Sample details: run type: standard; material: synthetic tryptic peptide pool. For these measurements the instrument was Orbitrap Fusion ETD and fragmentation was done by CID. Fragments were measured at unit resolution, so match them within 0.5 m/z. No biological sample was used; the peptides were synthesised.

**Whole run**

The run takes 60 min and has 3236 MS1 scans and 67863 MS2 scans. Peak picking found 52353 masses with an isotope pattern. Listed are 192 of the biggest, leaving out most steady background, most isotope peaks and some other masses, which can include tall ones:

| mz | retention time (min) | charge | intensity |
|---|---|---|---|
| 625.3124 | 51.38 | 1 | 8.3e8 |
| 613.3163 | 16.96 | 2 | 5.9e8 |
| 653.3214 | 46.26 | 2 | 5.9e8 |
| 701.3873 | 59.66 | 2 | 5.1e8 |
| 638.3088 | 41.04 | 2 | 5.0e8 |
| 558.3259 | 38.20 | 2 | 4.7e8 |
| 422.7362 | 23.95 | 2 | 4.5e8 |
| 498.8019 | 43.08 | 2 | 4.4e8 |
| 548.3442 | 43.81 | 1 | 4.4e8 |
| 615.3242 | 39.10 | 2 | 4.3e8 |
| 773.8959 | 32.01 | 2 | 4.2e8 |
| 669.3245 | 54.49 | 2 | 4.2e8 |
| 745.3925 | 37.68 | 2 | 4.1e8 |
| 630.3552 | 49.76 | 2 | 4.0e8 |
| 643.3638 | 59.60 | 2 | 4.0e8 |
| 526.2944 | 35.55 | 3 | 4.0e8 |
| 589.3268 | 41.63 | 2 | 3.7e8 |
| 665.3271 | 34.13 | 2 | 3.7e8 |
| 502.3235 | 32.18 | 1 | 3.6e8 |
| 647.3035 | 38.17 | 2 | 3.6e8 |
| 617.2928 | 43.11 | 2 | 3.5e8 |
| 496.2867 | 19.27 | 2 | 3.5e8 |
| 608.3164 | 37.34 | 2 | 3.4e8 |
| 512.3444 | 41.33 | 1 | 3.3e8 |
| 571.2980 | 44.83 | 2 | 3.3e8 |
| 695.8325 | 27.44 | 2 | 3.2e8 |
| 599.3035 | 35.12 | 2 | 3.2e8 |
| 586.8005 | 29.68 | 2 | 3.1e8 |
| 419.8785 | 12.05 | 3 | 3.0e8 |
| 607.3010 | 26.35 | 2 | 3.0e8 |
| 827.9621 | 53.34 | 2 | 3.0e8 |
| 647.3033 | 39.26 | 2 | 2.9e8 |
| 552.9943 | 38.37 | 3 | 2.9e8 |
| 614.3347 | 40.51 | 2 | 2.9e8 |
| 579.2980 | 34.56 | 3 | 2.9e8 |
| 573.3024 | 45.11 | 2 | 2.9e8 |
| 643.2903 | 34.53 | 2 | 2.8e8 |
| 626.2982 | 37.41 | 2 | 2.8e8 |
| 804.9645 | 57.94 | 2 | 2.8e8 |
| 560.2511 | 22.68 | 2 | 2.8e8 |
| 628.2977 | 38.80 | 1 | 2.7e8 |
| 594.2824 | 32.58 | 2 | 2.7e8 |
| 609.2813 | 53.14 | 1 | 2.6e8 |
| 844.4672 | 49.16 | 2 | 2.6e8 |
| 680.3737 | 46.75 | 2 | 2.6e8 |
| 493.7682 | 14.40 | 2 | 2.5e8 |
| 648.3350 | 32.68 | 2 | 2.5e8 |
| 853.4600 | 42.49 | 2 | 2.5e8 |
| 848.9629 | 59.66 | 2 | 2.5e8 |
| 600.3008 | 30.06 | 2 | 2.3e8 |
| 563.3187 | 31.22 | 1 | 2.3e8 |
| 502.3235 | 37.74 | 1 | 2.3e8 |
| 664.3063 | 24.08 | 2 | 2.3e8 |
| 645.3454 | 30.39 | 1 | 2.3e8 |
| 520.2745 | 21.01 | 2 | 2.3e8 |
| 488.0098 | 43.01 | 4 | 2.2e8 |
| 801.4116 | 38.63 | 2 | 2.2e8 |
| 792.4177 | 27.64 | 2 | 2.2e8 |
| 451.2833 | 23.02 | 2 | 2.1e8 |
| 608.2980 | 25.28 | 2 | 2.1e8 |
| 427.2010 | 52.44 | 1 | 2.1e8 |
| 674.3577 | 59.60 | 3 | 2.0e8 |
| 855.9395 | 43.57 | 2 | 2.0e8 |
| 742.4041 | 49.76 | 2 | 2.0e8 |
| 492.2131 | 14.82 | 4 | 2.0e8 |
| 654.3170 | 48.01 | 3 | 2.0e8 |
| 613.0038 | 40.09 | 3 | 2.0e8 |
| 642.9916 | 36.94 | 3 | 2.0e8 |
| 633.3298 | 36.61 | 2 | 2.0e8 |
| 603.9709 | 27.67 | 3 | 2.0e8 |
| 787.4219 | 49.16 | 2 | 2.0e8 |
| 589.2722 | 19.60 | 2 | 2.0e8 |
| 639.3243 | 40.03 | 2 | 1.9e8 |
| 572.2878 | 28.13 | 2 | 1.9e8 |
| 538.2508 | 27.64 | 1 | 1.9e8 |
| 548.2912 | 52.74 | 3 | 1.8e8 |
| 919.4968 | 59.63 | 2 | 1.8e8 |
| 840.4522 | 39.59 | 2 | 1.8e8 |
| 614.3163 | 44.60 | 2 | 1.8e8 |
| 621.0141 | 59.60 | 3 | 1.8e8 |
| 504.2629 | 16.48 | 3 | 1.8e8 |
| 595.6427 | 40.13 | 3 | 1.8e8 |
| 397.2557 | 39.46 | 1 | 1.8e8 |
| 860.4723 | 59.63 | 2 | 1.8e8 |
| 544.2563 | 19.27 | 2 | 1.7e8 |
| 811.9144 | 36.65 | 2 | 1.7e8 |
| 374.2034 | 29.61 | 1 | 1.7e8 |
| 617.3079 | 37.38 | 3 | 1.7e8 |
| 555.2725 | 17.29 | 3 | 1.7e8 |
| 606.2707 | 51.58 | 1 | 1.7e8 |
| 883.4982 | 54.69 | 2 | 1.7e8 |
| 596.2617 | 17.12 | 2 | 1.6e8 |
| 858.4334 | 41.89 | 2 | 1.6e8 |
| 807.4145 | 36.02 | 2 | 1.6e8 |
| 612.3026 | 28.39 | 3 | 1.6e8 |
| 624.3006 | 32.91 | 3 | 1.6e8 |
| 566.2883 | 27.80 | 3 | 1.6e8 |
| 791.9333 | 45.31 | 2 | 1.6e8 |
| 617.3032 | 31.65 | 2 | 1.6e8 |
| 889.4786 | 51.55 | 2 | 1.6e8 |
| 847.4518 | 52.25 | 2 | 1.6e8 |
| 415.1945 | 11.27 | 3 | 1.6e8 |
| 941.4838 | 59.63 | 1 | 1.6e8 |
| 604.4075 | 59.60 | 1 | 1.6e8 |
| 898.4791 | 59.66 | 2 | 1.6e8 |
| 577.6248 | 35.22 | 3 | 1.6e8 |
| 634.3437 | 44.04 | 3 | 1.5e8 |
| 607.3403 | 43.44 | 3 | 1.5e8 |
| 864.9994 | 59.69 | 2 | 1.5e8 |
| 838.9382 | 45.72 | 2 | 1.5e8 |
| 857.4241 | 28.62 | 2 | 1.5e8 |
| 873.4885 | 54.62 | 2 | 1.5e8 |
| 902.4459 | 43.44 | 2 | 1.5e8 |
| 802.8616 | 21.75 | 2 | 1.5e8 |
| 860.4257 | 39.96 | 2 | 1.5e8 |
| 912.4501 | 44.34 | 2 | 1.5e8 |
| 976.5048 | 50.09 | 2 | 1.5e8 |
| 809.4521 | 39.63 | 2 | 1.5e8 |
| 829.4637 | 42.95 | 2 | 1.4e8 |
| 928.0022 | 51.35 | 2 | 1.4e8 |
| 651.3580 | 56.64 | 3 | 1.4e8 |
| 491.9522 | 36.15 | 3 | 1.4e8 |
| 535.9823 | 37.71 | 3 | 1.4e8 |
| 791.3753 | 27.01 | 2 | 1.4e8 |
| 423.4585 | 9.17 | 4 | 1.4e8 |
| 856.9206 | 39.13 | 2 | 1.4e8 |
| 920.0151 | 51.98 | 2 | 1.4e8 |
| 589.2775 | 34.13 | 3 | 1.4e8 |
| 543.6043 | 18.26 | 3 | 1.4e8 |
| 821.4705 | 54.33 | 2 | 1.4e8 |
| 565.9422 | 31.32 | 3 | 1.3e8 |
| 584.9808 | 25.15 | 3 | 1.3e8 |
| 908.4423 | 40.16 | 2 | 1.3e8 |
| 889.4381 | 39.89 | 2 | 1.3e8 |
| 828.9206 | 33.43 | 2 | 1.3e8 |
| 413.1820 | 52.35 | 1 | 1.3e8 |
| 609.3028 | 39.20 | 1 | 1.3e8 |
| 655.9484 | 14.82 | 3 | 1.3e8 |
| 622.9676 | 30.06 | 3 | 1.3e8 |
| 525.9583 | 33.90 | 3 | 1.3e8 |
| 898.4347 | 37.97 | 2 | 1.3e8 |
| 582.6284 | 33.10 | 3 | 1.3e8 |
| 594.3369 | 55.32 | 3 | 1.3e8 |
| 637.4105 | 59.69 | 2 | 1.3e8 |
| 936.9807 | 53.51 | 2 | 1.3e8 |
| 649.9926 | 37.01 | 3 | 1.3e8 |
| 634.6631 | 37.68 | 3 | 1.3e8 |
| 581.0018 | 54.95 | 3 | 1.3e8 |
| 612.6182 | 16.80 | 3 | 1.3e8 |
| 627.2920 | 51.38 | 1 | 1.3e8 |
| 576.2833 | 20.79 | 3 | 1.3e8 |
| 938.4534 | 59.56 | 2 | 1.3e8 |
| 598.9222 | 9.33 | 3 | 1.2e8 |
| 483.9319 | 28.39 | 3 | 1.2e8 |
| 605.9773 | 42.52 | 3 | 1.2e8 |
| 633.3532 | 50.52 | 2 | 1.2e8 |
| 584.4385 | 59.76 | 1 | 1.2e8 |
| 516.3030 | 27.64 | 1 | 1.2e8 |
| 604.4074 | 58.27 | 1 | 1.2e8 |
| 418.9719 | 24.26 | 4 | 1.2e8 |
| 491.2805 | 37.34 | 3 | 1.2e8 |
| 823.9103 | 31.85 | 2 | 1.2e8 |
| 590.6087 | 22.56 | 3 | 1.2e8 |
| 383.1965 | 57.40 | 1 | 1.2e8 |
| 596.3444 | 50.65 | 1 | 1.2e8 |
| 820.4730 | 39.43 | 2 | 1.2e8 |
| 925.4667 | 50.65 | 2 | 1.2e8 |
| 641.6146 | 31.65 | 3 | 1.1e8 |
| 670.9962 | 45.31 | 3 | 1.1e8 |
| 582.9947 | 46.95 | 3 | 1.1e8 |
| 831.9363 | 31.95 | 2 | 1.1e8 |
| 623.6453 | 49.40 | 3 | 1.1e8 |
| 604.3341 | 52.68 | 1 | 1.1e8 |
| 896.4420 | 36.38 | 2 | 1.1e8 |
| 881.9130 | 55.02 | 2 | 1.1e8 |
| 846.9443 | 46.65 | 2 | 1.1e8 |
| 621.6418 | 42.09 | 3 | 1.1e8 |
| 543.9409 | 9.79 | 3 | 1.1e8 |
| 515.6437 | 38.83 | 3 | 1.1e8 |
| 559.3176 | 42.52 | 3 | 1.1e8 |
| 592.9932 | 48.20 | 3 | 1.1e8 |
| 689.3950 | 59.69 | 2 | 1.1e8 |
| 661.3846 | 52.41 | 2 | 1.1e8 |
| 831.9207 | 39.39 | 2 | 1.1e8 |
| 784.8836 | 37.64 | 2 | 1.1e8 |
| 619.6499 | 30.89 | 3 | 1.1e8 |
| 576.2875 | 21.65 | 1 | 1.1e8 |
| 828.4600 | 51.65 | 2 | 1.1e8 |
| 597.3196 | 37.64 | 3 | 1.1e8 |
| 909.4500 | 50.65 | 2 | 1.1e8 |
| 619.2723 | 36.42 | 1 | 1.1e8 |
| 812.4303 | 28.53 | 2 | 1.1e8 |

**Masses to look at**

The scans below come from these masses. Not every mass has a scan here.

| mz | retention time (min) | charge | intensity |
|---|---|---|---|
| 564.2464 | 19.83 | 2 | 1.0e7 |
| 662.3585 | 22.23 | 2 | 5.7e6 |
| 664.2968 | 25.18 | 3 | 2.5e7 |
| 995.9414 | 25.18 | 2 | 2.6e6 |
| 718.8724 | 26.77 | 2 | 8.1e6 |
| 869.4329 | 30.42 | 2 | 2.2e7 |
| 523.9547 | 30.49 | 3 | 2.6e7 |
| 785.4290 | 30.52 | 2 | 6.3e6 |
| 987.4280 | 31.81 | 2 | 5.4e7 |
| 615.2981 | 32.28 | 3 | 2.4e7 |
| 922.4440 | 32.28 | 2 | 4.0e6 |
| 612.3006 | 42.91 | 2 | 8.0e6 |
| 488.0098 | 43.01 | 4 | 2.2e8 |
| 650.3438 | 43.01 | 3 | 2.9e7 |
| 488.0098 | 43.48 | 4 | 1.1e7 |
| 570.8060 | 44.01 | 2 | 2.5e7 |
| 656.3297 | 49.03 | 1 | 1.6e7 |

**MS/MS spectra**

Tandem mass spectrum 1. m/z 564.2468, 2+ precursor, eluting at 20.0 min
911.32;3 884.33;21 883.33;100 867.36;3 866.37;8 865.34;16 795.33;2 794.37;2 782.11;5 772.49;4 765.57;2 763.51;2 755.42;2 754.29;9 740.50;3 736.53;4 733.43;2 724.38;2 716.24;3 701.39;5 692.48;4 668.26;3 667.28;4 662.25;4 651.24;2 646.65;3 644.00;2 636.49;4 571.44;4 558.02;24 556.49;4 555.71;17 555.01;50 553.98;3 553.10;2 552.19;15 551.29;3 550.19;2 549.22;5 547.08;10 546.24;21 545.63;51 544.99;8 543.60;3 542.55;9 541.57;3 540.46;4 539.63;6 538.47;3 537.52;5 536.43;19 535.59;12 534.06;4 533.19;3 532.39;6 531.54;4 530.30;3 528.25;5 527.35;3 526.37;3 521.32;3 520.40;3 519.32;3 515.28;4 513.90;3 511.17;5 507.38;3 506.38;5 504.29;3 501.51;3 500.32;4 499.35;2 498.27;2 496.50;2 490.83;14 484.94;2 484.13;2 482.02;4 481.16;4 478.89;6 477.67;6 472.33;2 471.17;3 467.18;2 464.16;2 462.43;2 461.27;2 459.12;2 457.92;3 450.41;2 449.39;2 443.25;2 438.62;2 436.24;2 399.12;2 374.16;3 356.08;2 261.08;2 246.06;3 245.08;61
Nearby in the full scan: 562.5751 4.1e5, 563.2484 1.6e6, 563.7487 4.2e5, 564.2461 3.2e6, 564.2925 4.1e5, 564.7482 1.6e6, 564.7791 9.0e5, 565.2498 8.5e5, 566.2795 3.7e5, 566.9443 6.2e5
Possible peptides: {"DTEAHISEPE": "very high"}
Annotation: y_2 (245.08); y_3 (374.16); b_4-H2O (399.12); y_4 (461.27); b_9++ (490.83); parent-H2O++ (555.01); b_6 (667.28); b_7 (754.29); b_7 isotope (755.42); b_8-H2O (865.34); b_8-H2O isotope (866.37); b_8 (883.33); b_8 isotope (884.33); y_8 (911.32)

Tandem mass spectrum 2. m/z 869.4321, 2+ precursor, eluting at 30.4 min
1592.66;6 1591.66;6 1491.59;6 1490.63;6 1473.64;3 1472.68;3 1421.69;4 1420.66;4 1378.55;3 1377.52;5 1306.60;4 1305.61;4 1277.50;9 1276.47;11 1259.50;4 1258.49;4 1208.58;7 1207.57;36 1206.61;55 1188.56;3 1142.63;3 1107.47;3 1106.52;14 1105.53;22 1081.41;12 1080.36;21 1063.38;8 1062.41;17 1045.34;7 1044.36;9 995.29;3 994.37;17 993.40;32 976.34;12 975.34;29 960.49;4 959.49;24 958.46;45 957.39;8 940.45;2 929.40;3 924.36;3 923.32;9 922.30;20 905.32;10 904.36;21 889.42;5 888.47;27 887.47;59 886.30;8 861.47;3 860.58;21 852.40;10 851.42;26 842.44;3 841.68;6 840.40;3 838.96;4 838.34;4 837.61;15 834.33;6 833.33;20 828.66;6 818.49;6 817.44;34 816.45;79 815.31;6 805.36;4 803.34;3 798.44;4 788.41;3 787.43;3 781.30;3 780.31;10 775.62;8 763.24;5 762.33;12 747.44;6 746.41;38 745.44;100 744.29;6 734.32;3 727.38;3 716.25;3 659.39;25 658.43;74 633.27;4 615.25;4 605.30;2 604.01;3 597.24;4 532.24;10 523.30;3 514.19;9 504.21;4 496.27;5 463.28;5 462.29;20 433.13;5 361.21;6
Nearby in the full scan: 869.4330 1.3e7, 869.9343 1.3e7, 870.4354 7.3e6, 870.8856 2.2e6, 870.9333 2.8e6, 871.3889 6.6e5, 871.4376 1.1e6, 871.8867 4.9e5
Possible peptides: {"TSEDVTM[+15.9949]AAASPVTLTK": "very high"}
Annotation: y_3 (361.21); b_4 (433.13); y_4 (462.29); y_4 isotope (463.28); a_5 (504.21); b_5-H2O (514.19); b_5 (532.24); a_6 (605.30); b_6-H2O (615.25); b_6 (633.27); y_6 (658.43); y_6 isotope (659.39); y_7-H2O (727.38); y_7 (745.44); y_7 isotope (746.41); b_7-H2O (762.33); b_7 (780.31); b_7 isotope (781.30); y_8-H2O (798.44); y_8 (816.45); y_8 isotope (817.44); b_8-H2O (833.33); b_8-H2O isotope (834.33); b_8 (851.42); b_8 isotope (852.40); parent-H2O++ (860.58); y_9 (887.47); y_9 isotope (888.47); b_9-H2O (904.36); b_9-H2O isotope (905.32); b_9 (922.30); b_9 isotope (923.32); y_10-H2O (940.45); y_10 (958.46); y_10 isotope (959.49); b_10-H2O (975.34); b_10-H2O isotope (976.34); b_10 (993.40); b_10 isotope (994.37); b_11-H2O (1062.41); b_11-H2O isotope (1063.38); b_11 (1080.36); b_11 isotope (1081.41); y_11 (1105.53); y_11 isotope (1106.52); y_12-H2O (1188.56); y_12 (1206.61); y_12 isotope (1207.57); b_13-H2O (1258.49); b_13-H2O isotope (1259.50); b_13 (1276.47); b_13 isotope (1277.50); y_13 (1305.61); y_13 isotope (1306.60); b_14 (1377.52); b_14 isotope (1378.55); y_14 (1420.66); y_14 isotope (1421.69); b_15-H2O (1472.68); b_15 (1490.63); b_15 isotope (1491.59); b_16 (1591.66); b_16 isotope (1592.66)

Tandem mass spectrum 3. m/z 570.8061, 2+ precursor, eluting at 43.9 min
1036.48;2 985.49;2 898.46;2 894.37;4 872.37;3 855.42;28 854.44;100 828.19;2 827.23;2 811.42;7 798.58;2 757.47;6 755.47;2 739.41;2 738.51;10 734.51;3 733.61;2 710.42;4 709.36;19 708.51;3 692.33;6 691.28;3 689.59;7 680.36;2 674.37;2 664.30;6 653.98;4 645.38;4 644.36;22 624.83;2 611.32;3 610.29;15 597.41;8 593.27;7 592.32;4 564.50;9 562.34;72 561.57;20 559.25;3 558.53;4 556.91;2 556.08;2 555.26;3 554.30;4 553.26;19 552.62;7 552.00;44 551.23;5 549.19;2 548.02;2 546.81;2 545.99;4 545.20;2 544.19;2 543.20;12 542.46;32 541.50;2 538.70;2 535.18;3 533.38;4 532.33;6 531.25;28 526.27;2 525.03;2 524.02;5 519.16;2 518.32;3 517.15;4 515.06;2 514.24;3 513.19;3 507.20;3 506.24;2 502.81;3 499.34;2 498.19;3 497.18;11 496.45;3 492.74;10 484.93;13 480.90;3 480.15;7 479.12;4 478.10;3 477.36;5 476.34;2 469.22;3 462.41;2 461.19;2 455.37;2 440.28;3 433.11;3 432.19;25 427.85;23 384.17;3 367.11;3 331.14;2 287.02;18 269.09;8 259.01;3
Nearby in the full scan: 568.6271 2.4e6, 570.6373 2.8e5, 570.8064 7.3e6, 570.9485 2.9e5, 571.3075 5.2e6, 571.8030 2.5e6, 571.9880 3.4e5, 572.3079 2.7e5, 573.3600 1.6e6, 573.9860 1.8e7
Possible peptides: {"DGNPIIVYLH": "very high"}
Annotation: a_3 (259.01); y_2 or b_3-H2O (269.09); b_3 (287.02); b_4-NH3 (367.11); b_4 (384.17); y_7++ (427.85); y_3 (432.19); y_3 isotope (433.11); b_5-NH3 (480.15); y_8++ (484.93); b_5 (497.18); b_5 isotope (498.19); y_4 (531.25); y_4 isotope (532.33); parent-H2O++ (561.57); b_6-H2O (592.32); b_6-NH3 (593.27); b_6 (610.29); b_6 isotope (611.32); y_5 (644.36); y_5 isotope (645.38); b_7-NH3 (692.33); b_7 (709.36); b_7 isotope (710.42); y_6 (757.47); y_7 (854.44); b_8 (872.37); b_9 (985.49)

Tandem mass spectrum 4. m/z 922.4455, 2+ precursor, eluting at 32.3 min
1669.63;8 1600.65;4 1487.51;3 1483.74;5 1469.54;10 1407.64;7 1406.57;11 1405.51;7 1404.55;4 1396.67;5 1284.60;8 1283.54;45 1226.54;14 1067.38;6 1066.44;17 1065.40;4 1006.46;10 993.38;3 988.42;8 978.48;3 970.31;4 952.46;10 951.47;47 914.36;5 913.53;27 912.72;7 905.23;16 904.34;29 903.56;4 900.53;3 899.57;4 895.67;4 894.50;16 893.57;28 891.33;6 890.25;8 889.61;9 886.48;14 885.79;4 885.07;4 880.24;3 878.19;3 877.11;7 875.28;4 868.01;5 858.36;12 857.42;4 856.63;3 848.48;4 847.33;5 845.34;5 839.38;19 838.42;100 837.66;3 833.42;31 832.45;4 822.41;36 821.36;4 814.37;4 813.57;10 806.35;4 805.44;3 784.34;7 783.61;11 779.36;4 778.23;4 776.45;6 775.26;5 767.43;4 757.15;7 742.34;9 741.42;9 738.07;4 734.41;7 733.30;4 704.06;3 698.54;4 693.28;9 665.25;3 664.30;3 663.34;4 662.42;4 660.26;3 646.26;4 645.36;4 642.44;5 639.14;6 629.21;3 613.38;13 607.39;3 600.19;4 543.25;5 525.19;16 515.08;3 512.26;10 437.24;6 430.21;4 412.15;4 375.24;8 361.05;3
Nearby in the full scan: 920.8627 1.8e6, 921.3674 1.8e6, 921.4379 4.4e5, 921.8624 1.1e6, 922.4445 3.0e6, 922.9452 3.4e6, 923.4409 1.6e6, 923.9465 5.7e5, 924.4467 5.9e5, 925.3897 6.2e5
Possible peptides: {"SIC[+57.0215]SLGC[+57.0215]DLPQTHSLR": "very high"}
Annotation: b_3 (361.05); y_3 (375.24); b_4-H2O (430.21); y_4 (512.26); b_5-H2O (543.25); b_6-H2O (600.19); y_5 (613.38); y_6 (741.42); y_13++ (742.34); b_7 (778.23); y_14-H2O++ (813.57); y_7-NH3 (821.36); y_14++ (822.41); y_7 (838.42); y_7 isotope (839.38); b_8-H2O (875.28); parent-H2O++ (913.53); y_8 (951.47); y_8 isotope (952.46); b_9-H2O (988.42); b_9 (1006.46); y_9 (1066.44); y_9 isotope (1067.38); y_10 (1226.54); y_11 (1283.54); y_11 isotope (1284.60); y_12 (1396.67); b_13 (1469.54); y_13 (1483.74); b_15 (1669.63)

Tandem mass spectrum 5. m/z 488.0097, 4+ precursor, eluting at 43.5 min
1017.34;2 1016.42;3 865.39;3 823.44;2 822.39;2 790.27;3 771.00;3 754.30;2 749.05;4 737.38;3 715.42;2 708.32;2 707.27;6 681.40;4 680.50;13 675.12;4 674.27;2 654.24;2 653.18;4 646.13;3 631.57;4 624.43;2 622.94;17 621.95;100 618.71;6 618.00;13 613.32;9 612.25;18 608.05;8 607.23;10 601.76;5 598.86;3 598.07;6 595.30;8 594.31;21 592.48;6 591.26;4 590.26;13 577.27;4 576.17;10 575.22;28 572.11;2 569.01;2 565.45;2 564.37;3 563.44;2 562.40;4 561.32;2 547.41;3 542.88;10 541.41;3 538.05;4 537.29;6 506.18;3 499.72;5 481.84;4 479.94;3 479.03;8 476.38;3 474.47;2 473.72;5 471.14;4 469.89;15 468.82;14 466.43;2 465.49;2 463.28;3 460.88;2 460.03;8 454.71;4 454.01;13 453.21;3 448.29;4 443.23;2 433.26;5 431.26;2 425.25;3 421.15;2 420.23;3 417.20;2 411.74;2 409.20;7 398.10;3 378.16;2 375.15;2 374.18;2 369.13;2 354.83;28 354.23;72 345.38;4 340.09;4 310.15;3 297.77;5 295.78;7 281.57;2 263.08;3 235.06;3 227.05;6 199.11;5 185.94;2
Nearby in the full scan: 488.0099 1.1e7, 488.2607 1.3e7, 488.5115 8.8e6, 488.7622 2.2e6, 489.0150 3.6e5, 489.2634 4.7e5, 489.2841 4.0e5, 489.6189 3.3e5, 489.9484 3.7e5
Possible peptides: {"PELLHFQDFDIGKVYK": "very high"}
Annotation: a_2 (199.11); b_2 (227.05); y_2 (310.15); b_3 (340.09); y_6++ (354.23); y_3 (409.20); b_4 (453.21); y_11+++ (454.01); y_4 (537.29); y_9++ (542.88); y_14+++ (575.22); b_5 (590.26); b_5 isotope (591.26); y_5 (594.31); y_5 isotope (595.30); y_10++ (607.23); y_15+++ (618.00); b_10++ (621.95); y_11++ (680.50); b_6 (737.38); y_7 (822.39); b_7 (865.39)

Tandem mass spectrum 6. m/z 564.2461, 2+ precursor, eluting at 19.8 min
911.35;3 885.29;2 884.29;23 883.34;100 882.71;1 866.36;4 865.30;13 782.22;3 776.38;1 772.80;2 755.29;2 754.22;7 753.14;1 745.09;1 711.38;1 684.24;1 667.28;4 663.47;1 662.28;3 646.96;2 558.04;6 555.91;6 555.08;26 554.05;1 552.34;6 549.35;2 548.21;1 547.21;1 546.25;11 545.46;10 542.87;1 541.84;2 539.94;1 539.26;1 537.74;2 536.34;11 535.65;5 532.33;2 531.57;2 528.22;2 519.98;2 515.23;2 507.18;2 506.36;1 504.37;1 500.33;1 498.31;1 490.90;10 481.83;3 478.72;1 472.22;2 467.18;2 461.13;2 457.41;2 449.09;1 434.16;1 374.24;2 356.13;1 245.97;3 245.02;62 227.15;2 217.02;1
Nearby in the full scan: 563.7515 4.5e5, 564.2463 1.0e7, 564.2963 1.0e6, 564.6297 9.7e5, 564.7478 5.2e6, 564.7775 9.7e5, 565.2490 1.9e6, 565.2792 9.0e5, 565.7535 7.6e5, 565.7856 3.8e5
The same precursor as scan 1 and at about the same time. Recurring here: that scan's b_6, b_7, b_8, b_9++, y_2 and y_8.
Possible peptides: {"DTEAHISEPE": "very high"}
Annotation: y_2 (245.02); b_9++ (490.90); parent-H2O++ (555.08); b_6 (667.28); b_7 (754.22); b_7 isotope (755.29); y_7 (782.22); b_8-H2O (865.30); b_8-H2O isotope (866.36); b_8 (883.34); b_8 isotope (884.29); y_8 (911.35)

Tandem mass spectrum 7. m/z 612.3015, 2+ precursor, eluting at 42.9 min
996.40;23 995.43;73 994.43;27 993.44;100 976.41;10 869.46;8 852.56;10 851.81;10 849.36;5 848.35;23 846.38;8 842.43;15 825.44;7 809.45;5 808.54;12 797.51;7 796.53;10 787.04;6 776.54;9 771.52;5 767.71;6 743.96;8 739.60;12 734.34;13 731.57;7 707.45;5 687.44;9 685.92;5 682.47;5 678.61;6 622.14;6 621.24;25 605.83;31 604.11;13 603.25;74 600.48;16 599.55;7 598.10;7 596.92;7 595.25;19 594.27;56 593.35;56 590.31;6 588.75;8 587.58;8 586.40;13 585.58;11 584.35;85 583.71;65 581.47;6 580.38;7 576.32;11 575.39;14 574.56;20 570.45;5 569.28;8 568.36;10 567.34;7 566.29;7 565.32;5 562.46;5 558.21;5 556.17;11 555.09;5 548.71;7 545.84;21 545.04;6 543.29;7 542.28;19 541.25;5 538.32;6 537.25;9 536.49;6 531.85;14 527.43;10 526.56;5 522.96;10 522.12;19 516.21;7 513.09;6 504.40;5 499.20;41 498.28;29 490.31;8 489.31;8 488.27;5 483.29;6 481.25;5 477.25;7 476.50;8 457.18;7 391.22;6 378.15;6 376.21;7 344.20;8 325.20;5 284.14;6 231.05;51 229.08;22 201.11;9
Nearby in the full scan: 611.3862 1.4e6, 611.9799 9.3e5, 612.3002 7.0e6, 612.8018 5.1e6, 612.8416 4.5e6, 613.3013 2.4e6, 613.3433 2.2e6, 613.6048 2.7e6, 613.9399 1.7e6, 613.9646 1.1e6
Possible peptides: {"VEFNLKDFPD": "very high"}
Annotation: a_2 (201.11); b_2 (229.08); y_2 (231.05); b_3 (376.21); y_3 (378.15); b_4 (490.31); y_8++ (498.28); b_9++ (545.84); y_5 (621.24); y_5 isotope (622.14); y_6 (734.34); b_7 (846.38); y_7 (848.35); y_7 isotope (849.36); b_8-NH3 (976.41); b_8 (993.44); b_8 isotope (994.43); y_8 (995.43); y_8 isotope (996.40)

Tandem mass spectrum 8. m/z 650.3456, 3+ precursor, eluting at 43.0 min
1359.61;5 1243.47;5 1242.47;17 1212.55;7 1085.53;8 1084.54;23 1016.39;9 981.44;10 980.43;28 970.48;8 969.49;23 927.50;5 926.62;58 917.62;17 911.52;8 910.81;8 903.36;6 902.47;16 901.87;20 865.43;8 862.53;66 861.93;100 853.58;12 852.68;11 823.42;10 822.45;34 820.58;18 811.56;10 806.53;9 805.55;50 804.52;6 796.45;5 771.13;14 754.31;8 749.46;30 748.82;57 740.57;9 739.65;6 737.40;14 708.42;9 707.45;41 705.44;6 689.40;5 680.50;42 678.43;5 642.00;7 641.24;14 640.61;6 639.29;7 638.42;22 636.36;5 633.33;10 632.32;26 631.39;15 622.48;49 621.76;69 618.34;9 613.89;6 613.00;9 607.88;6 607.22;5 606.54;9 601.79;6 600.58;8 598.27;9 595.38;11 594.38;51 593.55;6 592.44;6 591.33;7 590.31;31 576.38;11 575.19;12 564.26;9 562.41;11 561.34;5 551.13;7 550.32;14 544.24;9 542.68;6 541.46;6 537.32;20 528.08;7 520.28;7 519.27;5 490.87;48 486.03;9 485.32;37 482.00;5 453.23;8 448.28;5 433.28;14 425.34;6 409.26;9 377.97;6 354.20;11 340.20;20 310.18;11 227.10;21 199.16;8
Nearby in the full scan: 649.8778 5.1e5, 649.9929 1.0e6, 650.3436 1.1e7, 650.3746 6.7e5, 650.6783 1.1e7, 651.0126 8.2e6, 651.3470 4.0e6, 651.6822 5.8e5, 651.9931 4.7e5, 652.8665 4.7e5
The same neutral mass as scan 5, at another charge. Shared peaks include that scan's y_2, y_3, y_4, y_5, y_6++, y_7, y_11++ and y_14+++.
Possible peptides: {"PELLHFQDFDIGKVYK": "very high"}
Annotation: a_2 (199.16); b_2 (227.10); y_2 (310.18); b_3 (340.20); y_6++ (354.20); y_3 (409.26); b_7++ (433.28); b_4 (453.23); y_8++ (485.32); b_8++ (490.87); y_4-H2O (519.27); y_4-NH3 (520.28); y_4 (537.32); b_9++ (564.26); y_14+++ (575.19); b_5 (590.31); b_5 isotope (591.33); y_5 (594.38); y_5 isotope (595.38); b_10-H2O++ (613.00); b_10++ (621.76); b_11++ (678.43); y_11++ (680.50); y_6-H2O (689.40); y_6 (707.45); y_6 isotope (708.42); b_6 (737.40); y_12++ (748.82); b_13++ (771.13); y_13-H2O++ (796.45); y_7-H2O (804.52); y_13++ (805.55); b_14-H2O++ (811.56); b_14++ (820.58); y_7 (822.45); y_7 isotope (823.42); y_14++ (861.93); b_7 (865.43); b_15++ (901.87); y_15-H2O++ (917.62); y_15++ (926.62); y_8 (969.49); y_8 isotope (970.48); b_8 (980.43); b_8 isotope (981.44); y_9 (1084.54); y_9 isotope (1085.53); y_10 (1212.55); b_10 (1242.47); b_10 isotope (1243.47); y_11 (1359.61)

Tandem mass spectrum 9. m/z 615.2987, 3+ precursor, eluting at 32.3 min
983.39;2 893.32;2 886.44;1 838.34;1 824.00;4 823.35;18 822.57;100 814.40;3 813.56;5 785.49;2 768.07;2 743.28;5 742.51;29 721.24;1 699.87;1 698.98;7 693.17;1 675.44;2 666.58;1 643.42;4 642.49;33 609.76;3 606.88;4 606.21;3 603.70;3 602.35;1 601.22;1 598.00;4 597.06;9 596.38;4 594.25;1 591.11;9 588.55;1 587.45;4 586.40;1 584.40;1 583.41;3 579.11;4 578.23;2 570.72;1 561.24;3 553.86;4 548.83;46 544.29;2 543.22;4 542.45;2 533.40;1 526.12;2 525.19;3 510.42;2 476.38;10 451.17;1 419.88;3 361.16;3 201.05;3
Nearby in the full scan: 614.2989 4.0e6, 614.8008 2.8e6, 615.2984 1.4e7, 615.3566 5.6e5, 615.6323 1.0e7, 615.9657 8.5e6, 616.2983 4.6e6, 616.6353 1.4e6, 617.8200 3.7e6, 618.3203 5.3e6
The same neutral mass as scan 4, at another charge and at about the same time. The peaks in common include that scan's b_3, y_13++ and y_14++.
Possible peptides: {"SIC[+57.0215]SLGC[+57.0215]DLPQTHSLR": "high"}
Annotation: b_2 (201.05); b_3 (361.16); y_7++ (419.88); y_8++ (476.38); y_14+++ (548.83); b_5 (561.24); y_5-NH3 (596.38); y_11++ (642.49); y_12++ (698.98); y_13++ (742.51); y_14-H2O++ (813.56); y_14++ (822.57)

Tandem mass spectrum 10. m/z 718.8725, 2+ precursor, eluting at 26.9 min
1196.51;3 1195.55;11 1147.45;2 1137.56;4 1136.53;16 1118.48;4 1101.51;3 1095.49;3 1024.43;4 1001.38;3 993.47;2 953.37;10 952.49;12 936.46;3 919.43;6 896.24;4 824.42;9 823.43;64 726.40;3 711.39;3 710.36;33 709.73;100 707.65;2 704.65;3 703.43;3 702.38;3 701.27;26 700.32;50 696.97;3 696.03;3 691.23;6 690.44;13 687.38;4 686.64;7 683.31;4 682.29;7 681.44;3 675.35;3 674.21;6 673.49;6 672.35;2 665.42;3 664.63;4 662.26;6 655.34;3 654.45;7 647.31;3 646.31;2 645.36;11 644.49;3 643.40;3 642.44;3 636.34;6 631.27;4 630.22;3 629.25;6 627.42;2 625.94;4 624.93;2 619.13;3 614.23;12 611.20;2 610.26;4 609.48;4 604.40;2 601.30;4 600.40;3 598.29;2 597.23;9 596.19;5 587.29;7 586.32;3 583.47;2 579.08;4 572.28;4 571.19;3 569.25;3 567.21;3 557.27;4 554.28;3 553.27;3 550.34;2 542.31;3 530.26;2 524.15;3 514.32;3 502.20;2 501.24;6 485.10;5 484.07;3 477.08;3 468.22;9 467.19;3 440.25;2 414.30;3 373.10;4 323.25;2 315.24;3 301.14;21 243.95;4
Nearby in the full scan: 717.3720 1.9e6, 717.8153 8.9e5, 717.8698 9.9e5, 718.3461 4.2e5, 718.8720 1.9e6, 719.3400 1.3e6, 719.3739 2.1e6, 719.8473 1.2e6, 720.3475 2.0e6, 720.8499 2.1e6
Possible peptides: {"QLGGEEPPGASLPGK": "very high"}
Annotation: y_3 (301.14); y_4 (414.30); b_5-H2O (467.19); b_5-NH3 (468.22); b_5 (485.10); y_5 (501.24); y_5 isotope (502.20); y_6 (572.28); a_6 (586.32); b_6-H2O (596.19); b_6-NH3 (597.23); b_6 (614.23); y_7 (629.25); y_7 isotope (630.22); parent-H2O++ (709.73); y_8 (726.40); y_9 (823.43); y_9 isotope (824.42); b_10-NH3 (919.43); b_10 (936.46); y_10 (952.49); b_12-H2O (1118.48); b_12 (1136.53); b_12 isotope (1137.56); y_13 (1195.55); y_13 isotope (1196.51)

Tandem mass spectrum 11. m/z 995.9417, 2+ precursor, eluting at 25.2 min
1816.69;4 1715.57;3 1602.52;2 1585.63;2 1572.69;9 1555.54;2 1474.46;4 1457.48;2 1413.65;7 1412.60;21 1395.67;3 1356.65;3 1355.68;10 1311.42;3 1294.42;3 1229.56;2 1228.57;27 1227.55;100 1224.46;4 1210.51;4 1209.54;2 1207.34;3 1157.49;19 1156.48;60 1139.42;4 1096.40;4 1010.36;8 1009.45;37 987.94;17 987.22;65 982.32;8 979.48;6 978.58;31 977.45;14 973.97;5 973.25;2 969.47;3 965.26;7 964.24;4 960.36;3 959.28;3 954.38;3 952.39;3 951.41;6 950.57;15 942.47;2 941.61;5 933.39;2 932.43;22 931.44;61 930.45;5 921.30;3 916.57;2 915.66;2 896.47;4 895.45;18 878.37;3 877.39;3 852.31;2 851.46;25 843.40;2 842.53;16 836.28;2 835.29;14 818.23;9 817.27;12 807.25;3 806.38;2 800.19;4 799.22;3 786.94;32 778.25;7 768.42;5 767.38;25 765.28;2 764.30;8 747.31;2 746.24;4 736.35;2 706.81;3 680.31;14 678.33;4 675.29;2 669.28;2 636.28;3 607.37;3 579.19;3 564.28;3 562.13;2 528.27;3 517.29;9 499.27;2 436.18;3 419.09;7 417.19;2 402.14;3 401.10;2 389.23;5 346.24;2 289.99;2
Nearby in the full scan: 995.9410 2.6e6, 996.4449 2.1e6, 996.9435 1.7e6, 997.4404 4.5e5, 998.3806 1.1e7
Possible peptides: {"C[+57.0215]EEC[+57.0215]GKAFNQSYQLTR": "very high"}
Annotation: b_2 (289.99); y_3 (389.23); b_3-H2O (401.10); b_3 (419.09); y_4-H2O (499.27); y_4 (517.29); b_4 (579.19); y_11++ (678.33); y_5 (680.31); y_12++ (706.81); b_6-H2O (746.24); b_6 (764.30); b_6 isotope (765.28); y_6 (767.38); y_6 isotope (768.42); y_13++ (786.94); a_7 (807.25); b_7-H2O (817.27); b_7 (835.29); b_7 isotope (836.28); y_14-H2O++ (842.53); y_14++ (851.46); y_7-H2O (877.39); y_7-NH3 (878.37); y_7 (895.45); y_7 isotope (896.47); b_8-H2O (964.24); b_8-NH3 (965.26); b_8 (982.32); parent-H2O++ (987.22); y_8 (1009.45); y_8 isotope (1010.36); b_9 (1096.40); y_9-NH3 (1139.42); y_9 (1156.48); y_9 isotope (1157.49); b_10-NH3 (1207.34); y_10-H2O (1209.54); y_10-NH3 (1210.51); b_10 (1224.46); y_10 (1227.55); y_10 isotope (1228.57); b_11-NH3 (1294.42); b_11 (1311.42); y_11 (1355.68); y_11 isotope (1356.65); y_12-NH3 (1395.67); y_12 (1412.60); y_12 isotope (1413.65); b_12-NH3 (1457.48); b_12 (1474.46); y_13 (1572.69); b_13-NH3 (1585.63); b_13 (1602.52); b_14 (1715.57); b_15 (1816.69)

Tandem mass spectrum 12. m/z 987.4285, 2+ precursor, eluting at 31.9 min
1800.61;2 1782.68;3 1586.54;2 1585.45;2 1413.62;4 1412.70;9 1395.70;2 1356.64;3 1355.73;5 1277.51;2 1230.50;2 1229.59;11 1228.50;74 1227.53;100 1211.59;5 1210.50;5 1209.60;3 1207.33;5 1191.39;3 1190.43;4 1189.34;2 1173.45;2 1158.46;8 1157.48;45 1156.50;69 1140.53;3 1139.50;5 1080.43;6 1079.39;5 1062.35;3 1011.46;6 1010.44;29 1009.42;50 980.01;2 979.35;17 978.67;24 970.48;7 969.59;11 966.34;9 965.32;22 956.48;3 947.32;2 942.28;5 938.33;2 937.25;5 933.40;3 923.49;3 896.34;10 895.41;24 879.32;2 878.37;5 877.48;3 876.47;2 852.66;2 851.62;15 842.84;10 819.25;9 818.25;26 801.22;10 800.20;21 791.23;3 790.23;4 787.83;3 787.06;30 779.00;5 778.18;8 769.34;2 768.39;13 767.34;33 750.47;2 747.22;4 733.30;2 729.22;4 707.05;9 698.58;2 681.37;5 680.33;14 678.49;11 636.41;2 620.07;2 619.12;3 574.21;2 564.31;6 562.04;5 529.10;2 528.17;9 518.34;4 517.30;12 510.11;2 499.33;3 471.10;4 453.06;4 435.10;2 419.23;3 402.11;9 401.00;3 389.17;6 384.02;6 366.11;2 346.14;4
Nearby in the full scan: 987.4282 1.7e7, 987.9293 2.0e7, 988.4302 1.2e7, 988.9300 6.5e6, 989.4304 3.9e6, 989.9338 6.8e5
Against scan 11, the neutral mass is about 17.03 Da lighter. Recurring here: that scan's y_9, y_10, y_11, y_11++, y_12, y_12++, y_13++ and y_14++. Moved by the same mass: that scan's b_3 to 402.11, b_4 to 562.04, b_6 to 747.22, b_7 to 818.25, b_8 to 965.32.
Possible peptides: {"C[+39.9949]EEC[+57.0215]GKAFNQSYQLTR": "moderate"}
Annotation: b_3-H2O (384.02); y_3 (389.17); b_3 (402.11); y_4-H2O (499.33); y_4 (517.30); y_4 isotope (518.34); b_4 (562.04); b_5 (619.12); y_11++ (678.49); y_5 (680.33); y_5 isotope (681.37); y_12++ (707.05); b_6-H2O (729.22); b_6 (747.22); y_6 (767.34); y_6 isotope (768.39); y_13++ (787.06); a_7 (790.23); b_7-H2O (800.20); b_7 (818.25); b_7 isotope (819.25); y_14++ (851.62); y_7-H2O (877.48); y_7-NH3 (878.37); y_7-NH3 isotope (879.32); y_7 (895.41); y_7 isotope (896.34); b_8-H2O (947.32); b_8 (965.32); b_8 isotope (966.34); parent-H2O++ (978.67); parent-NH3++ (979.35); y_8 (1009.42); y_8 isotope (1010.44); b_9-NH3 (1062.35); b_9 (1079.39); y_9-NH3 (1139.50); y_9-NH3 isotope (1140.53); y_9 (1156.50); y_9 isotope (1157.48); b_10-H2O (1189.34); b_10-NH3 (1190.43); b_10-NH3 isotope (1191.39); b_10 (1207.33); y_10-H2O (1209.60); y_10-NH3 (1210.50); y_10 (1227.53); y_10 isotope (1228.50); y_11 (1355.73); y_11 isotope (1356.64); y_12-NH3 (1395.70); y_12 (1412.70); y_12 isotope (1413.62); b_13 (1585.45); b_13 isotope (1586.54); b_15-NH3 (1782.68)

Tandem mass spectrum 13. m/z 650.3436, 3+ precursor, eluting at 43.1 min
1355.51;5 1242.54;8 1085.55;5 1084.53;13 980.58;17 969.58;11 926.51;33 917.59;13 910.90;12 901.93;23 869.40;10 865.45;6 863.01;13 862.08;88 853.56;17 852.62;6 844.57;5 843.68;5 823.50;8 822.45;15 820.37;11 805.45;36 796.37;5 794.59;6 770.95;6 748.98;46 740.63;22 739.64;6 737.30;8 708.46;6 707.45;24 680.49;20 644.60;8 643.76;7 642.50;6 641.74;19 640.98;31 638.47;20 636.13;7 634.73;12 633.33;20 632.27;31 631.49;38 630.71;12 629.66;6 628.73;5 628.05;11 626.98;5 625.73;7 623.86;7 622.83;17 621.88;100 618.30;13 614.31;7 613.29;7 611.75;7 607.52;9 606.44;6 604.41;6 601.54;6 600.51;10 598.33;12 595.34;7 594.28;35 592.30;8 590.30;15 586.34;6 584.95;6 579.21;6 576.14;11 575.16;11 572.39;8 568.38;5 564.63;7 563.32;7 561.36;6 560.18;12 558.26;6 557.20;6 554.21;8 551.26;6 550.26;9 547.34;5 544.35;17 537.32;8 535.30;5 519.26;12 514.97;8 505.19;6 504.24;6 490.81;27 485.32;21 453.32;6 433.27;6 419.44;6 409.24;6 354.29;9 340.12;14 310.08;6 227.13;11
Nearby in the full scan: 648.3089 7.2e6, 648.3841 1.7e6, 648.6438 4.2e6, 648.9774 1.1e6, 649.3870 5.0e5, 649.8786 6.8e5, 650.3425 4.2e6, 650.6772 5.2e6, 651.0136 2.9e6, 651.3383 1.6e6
The same neutral mass as scan 5, at another charge and at about the same time. The peaks in common include that scan's y_3, y_4, y_5, y_6++, y_7, y_11++, y_14+++ and y_15+++.
Possible peptides: {"PELLHFQDFDIGKVYK": "very high"}
Annotation: b_2 (227.13); y_2 (310.08); b_3 (340.12); y_6++ (354.29); y_3 (409.24); b_7++ (433.27); b_4 (453.32); y_8++ (485.32); b_8++ (490.81); y_4-H2O (519.26); y_4 (537.32); b_5-H2O (572.39); y_14+++ (575.16); b_5 (590.30); y_5 (594.28); y_5 isotope (595.34); y_15+++ (618.30); b_10++ (621.88); y_11++ (680.49); y_6 (707.45); y_6 isotope (708.46); b_6 (737.30); y_12++ (748.98); b_13++ (770.95); y_13++ (805.45); b_14++ (820.37); y_7 (822.45); y_7 isotope (823.50); y_14++ (862.08); b_7 (865.45); b_15++ (901.93); y_15-H2O++ (917.59); y_15++ (926.51); y_8 (969.58); b_8 (980.58); y_9 (1084.53); y_9 isotope (1085.55); b_10 (1242.54)

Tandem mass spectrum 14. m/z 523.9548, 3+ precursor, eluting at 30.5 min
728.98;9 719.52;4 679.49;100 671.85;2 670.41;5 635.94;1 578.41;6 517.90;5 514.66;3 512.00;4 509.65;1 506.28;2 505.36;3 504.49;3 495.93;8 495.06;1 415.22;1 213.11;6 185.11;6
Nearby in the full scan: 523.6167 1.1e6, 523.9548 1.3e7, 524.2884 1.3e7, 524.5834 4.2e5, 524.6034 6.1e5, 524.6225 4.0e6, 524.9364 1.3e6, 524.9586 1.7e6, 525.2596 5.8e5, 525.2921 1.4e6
Possible peptides: {"IVSDLHSVGEISSVK": "high"}
Annotation: a_2 (185.11); b_2 (213.11); b_4 (415.22); y_11++ (578.41); y_13-H2O++ (670.41); y_13++ (679.49); y_7 (719.52); y_14++ (728.98)

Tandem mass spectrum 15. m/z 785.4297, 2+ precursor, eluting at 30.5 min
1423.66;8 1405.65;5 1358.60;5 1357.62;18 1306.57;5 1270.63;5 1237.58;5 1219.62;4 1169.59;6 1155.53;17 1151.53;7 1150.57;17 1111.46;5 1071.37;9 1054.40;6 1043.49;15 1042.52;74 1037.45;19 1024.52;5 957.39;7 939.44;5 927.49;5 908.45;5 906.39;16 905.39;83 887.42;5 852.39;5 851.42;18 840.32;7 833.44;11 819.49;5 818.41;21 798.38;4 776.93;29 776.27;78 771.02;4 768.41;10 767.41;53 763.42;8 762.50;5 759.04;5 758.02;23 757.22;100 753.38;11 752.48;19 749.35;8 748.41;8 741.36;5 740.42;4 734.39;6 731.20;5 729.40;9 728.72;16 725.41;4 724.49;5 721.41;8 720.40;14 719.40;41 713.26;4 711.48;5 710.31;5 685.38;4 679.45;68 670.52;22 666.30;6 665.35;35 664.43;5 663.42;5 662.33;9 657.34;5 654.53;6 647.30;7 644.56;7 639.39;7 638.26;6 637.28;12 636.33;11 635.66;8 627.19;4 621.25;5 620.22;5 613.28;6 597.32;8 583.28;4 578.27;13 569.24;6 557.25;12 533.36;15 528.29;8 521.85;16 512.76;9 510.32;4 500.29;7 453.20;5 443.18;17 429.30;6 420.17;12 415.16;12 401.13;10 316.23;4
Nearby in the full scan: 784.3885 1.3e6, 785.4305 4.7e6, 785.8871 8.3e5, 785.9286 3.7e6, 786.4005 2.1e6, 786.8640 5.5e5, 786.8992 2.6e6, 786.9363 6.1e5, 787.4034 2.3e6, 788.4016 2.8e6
The same neutral mass as scan 14, in a different charge state and at about the same time. The peaks in common include that scan's b_4, y_7, y_11++ and y_13++.
Possible peptides: {"IVSDLHSVGEISSVK": "very high"}
Annotation: y_3-NH3 (316.23); b_4 (415.16); y_4 (420.17); y_9++ (453.20); a_5 (500.29); b_5-H2O (510.32); y_10-H2O++ (512.76); y_10++ (521.85); b_5 (528.29); y_5 (533.36); y_11++ (578.27); y_12++ (636.33); a_6 (637.28); b_6-H2O (647.30); y_6 (662.33); y_6 isotope (663.42); b_6 (665.35); b_6 isotope (666.30); y_13++ (679.45); y_7 (719.40); y_7 isotope (720.40); b_7-H2O (734.39); b_7 (752.48); b_7 isotope (753.38); parent-H2O++ (776.27); y_8 (818.41); y_8 isotope (819.49); b_8-H2O (833.44); b_8 (851.42); b_8 isotope (852.39); y_9-H2O (887.42); y_9 (905.39); y_9 isotope (906.39); b_9 (908.45); y_10-H2O (1024.52); b_10 (1037.45); y_10 (1042.52); y_10 isotope (1043.49); b_11 (1150.57); b_11 isotope (1151.53); y_11 (1155.53); b_12-H2O (1219.62); b_12 (1237.58); y_12 (1270.63); b_13-H2O (1306.57); y_13 (1357.62); y_13 isotope (1358.60); b_14-H2O (1405.65); b_14 (1423.66)

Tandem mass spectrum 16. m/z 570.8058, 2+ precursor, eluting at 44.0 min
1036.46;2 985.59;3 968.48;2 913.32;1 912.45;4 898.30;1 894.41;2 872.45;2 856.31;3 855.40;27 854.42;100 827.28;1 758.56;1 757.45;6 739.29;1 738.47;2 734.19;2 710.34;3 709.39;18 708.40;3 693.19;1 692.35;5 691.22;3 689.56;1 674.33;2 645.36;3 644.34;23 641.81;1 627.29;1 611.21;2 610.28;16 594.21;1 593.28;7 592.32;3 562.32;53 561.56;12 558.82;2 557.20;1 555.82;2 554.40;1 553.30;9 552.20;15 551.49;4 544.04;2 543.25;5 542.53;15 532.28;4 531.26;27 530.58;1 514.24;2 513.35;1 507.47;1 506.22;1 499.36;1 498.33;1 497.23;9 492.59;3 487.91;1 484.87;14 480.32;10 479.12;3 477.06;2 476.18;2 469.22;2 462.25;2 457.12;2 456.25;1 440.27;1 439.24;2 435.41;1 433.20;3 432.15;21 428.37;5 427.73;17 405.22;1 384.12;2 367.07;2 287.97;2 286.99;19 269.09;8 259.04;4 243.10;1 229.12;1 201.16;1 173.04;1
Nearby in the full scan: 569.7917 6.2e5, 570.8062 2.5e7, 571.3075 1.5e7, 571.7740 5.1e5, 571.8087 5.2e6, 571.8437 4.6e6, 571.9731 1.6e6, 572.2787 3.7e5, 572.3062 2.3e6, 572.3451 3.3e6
Same precursor as scan 3 and at about the same time. Recurring here: scan 3's b_9, y_3, y_4, y_5, y_6, y_7, y_7++ and y_8++.
Possible peptides: {"DGNPIIVYLH": "very high"}
Annotation: a_3 (259.04); b_3 (286.99); y_7++ (427.73); y_3 (432.15); y_3 isotope (433.20); a_5 (469.22); b_5-H2O (479.12); b_5-NH3 (480.32); y_8++ (484.87); b_5 (497.23); b_5 isotope (498.33); y_4 (531.26); y_4 isotope (532.28); parent-H2O++ (561.56); b_6-H2O (592.32); b_6-NH3 (593.28); b_6-NH3 isotope (594.21); b_6 (610.28); b_6 isotope (611.21); y_5 (644.34); y_5 isotope (645.36); b_7-NH3 (692.35); b_7-NH3 isotope (693.19); b_7 (709.39); b_7 isotope (710.34); y_6 (757.45); y_6 isotope (758.56); y_7 (854.42); b_8 (872.45); b_9 (985.59)

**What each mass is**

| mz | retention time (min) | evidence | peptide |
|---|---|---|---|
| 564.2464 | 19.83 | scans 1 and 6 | DTEAHISEPE |
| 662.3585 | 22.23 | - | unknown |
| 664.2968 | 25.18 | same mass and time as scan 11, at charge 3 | C[+57.0215]EEC[+57.0215]GKAFNQSYQLTR |
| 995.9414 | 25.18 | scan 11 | C[+57.0215]EEC[+57.0215]GKAFNQSYQLTR |
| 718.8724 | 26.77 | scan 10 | QLGGEEPPGASLPGK |
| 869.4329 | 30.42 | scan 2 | TSEDVTM[+15.9949]AAASPVTLTK |
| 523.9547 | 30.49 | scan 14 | IVSDLHSVGEISSVK |
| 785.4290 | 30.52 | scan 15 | IVSDLHSVGEISSVK |
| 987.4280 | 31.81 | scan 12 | C[+39.9949]EEC[+57.0215]GKAFNQSYQLTR (uncertain) |
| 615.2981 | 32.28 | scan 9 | SIC[+57.0215]SLGC[+57.0215]DLPQTHSLR |
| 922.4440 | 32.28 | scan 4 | SIC[+57.0215]SLGC[+57.0215]DLPQTHSLR |
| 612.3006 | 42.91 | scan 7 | VEFNLKDFPD |
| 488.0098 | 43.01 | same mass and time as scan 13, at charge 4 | PELLHFQDFDIGKVYK |
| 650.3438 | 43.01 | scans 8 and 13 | PELLHFQDFDIGKVYK |
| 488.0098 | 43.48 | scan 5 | PELLHFQDFDIGKVYK |
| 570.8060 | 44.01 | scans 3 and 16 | DGNPIIVYLH |
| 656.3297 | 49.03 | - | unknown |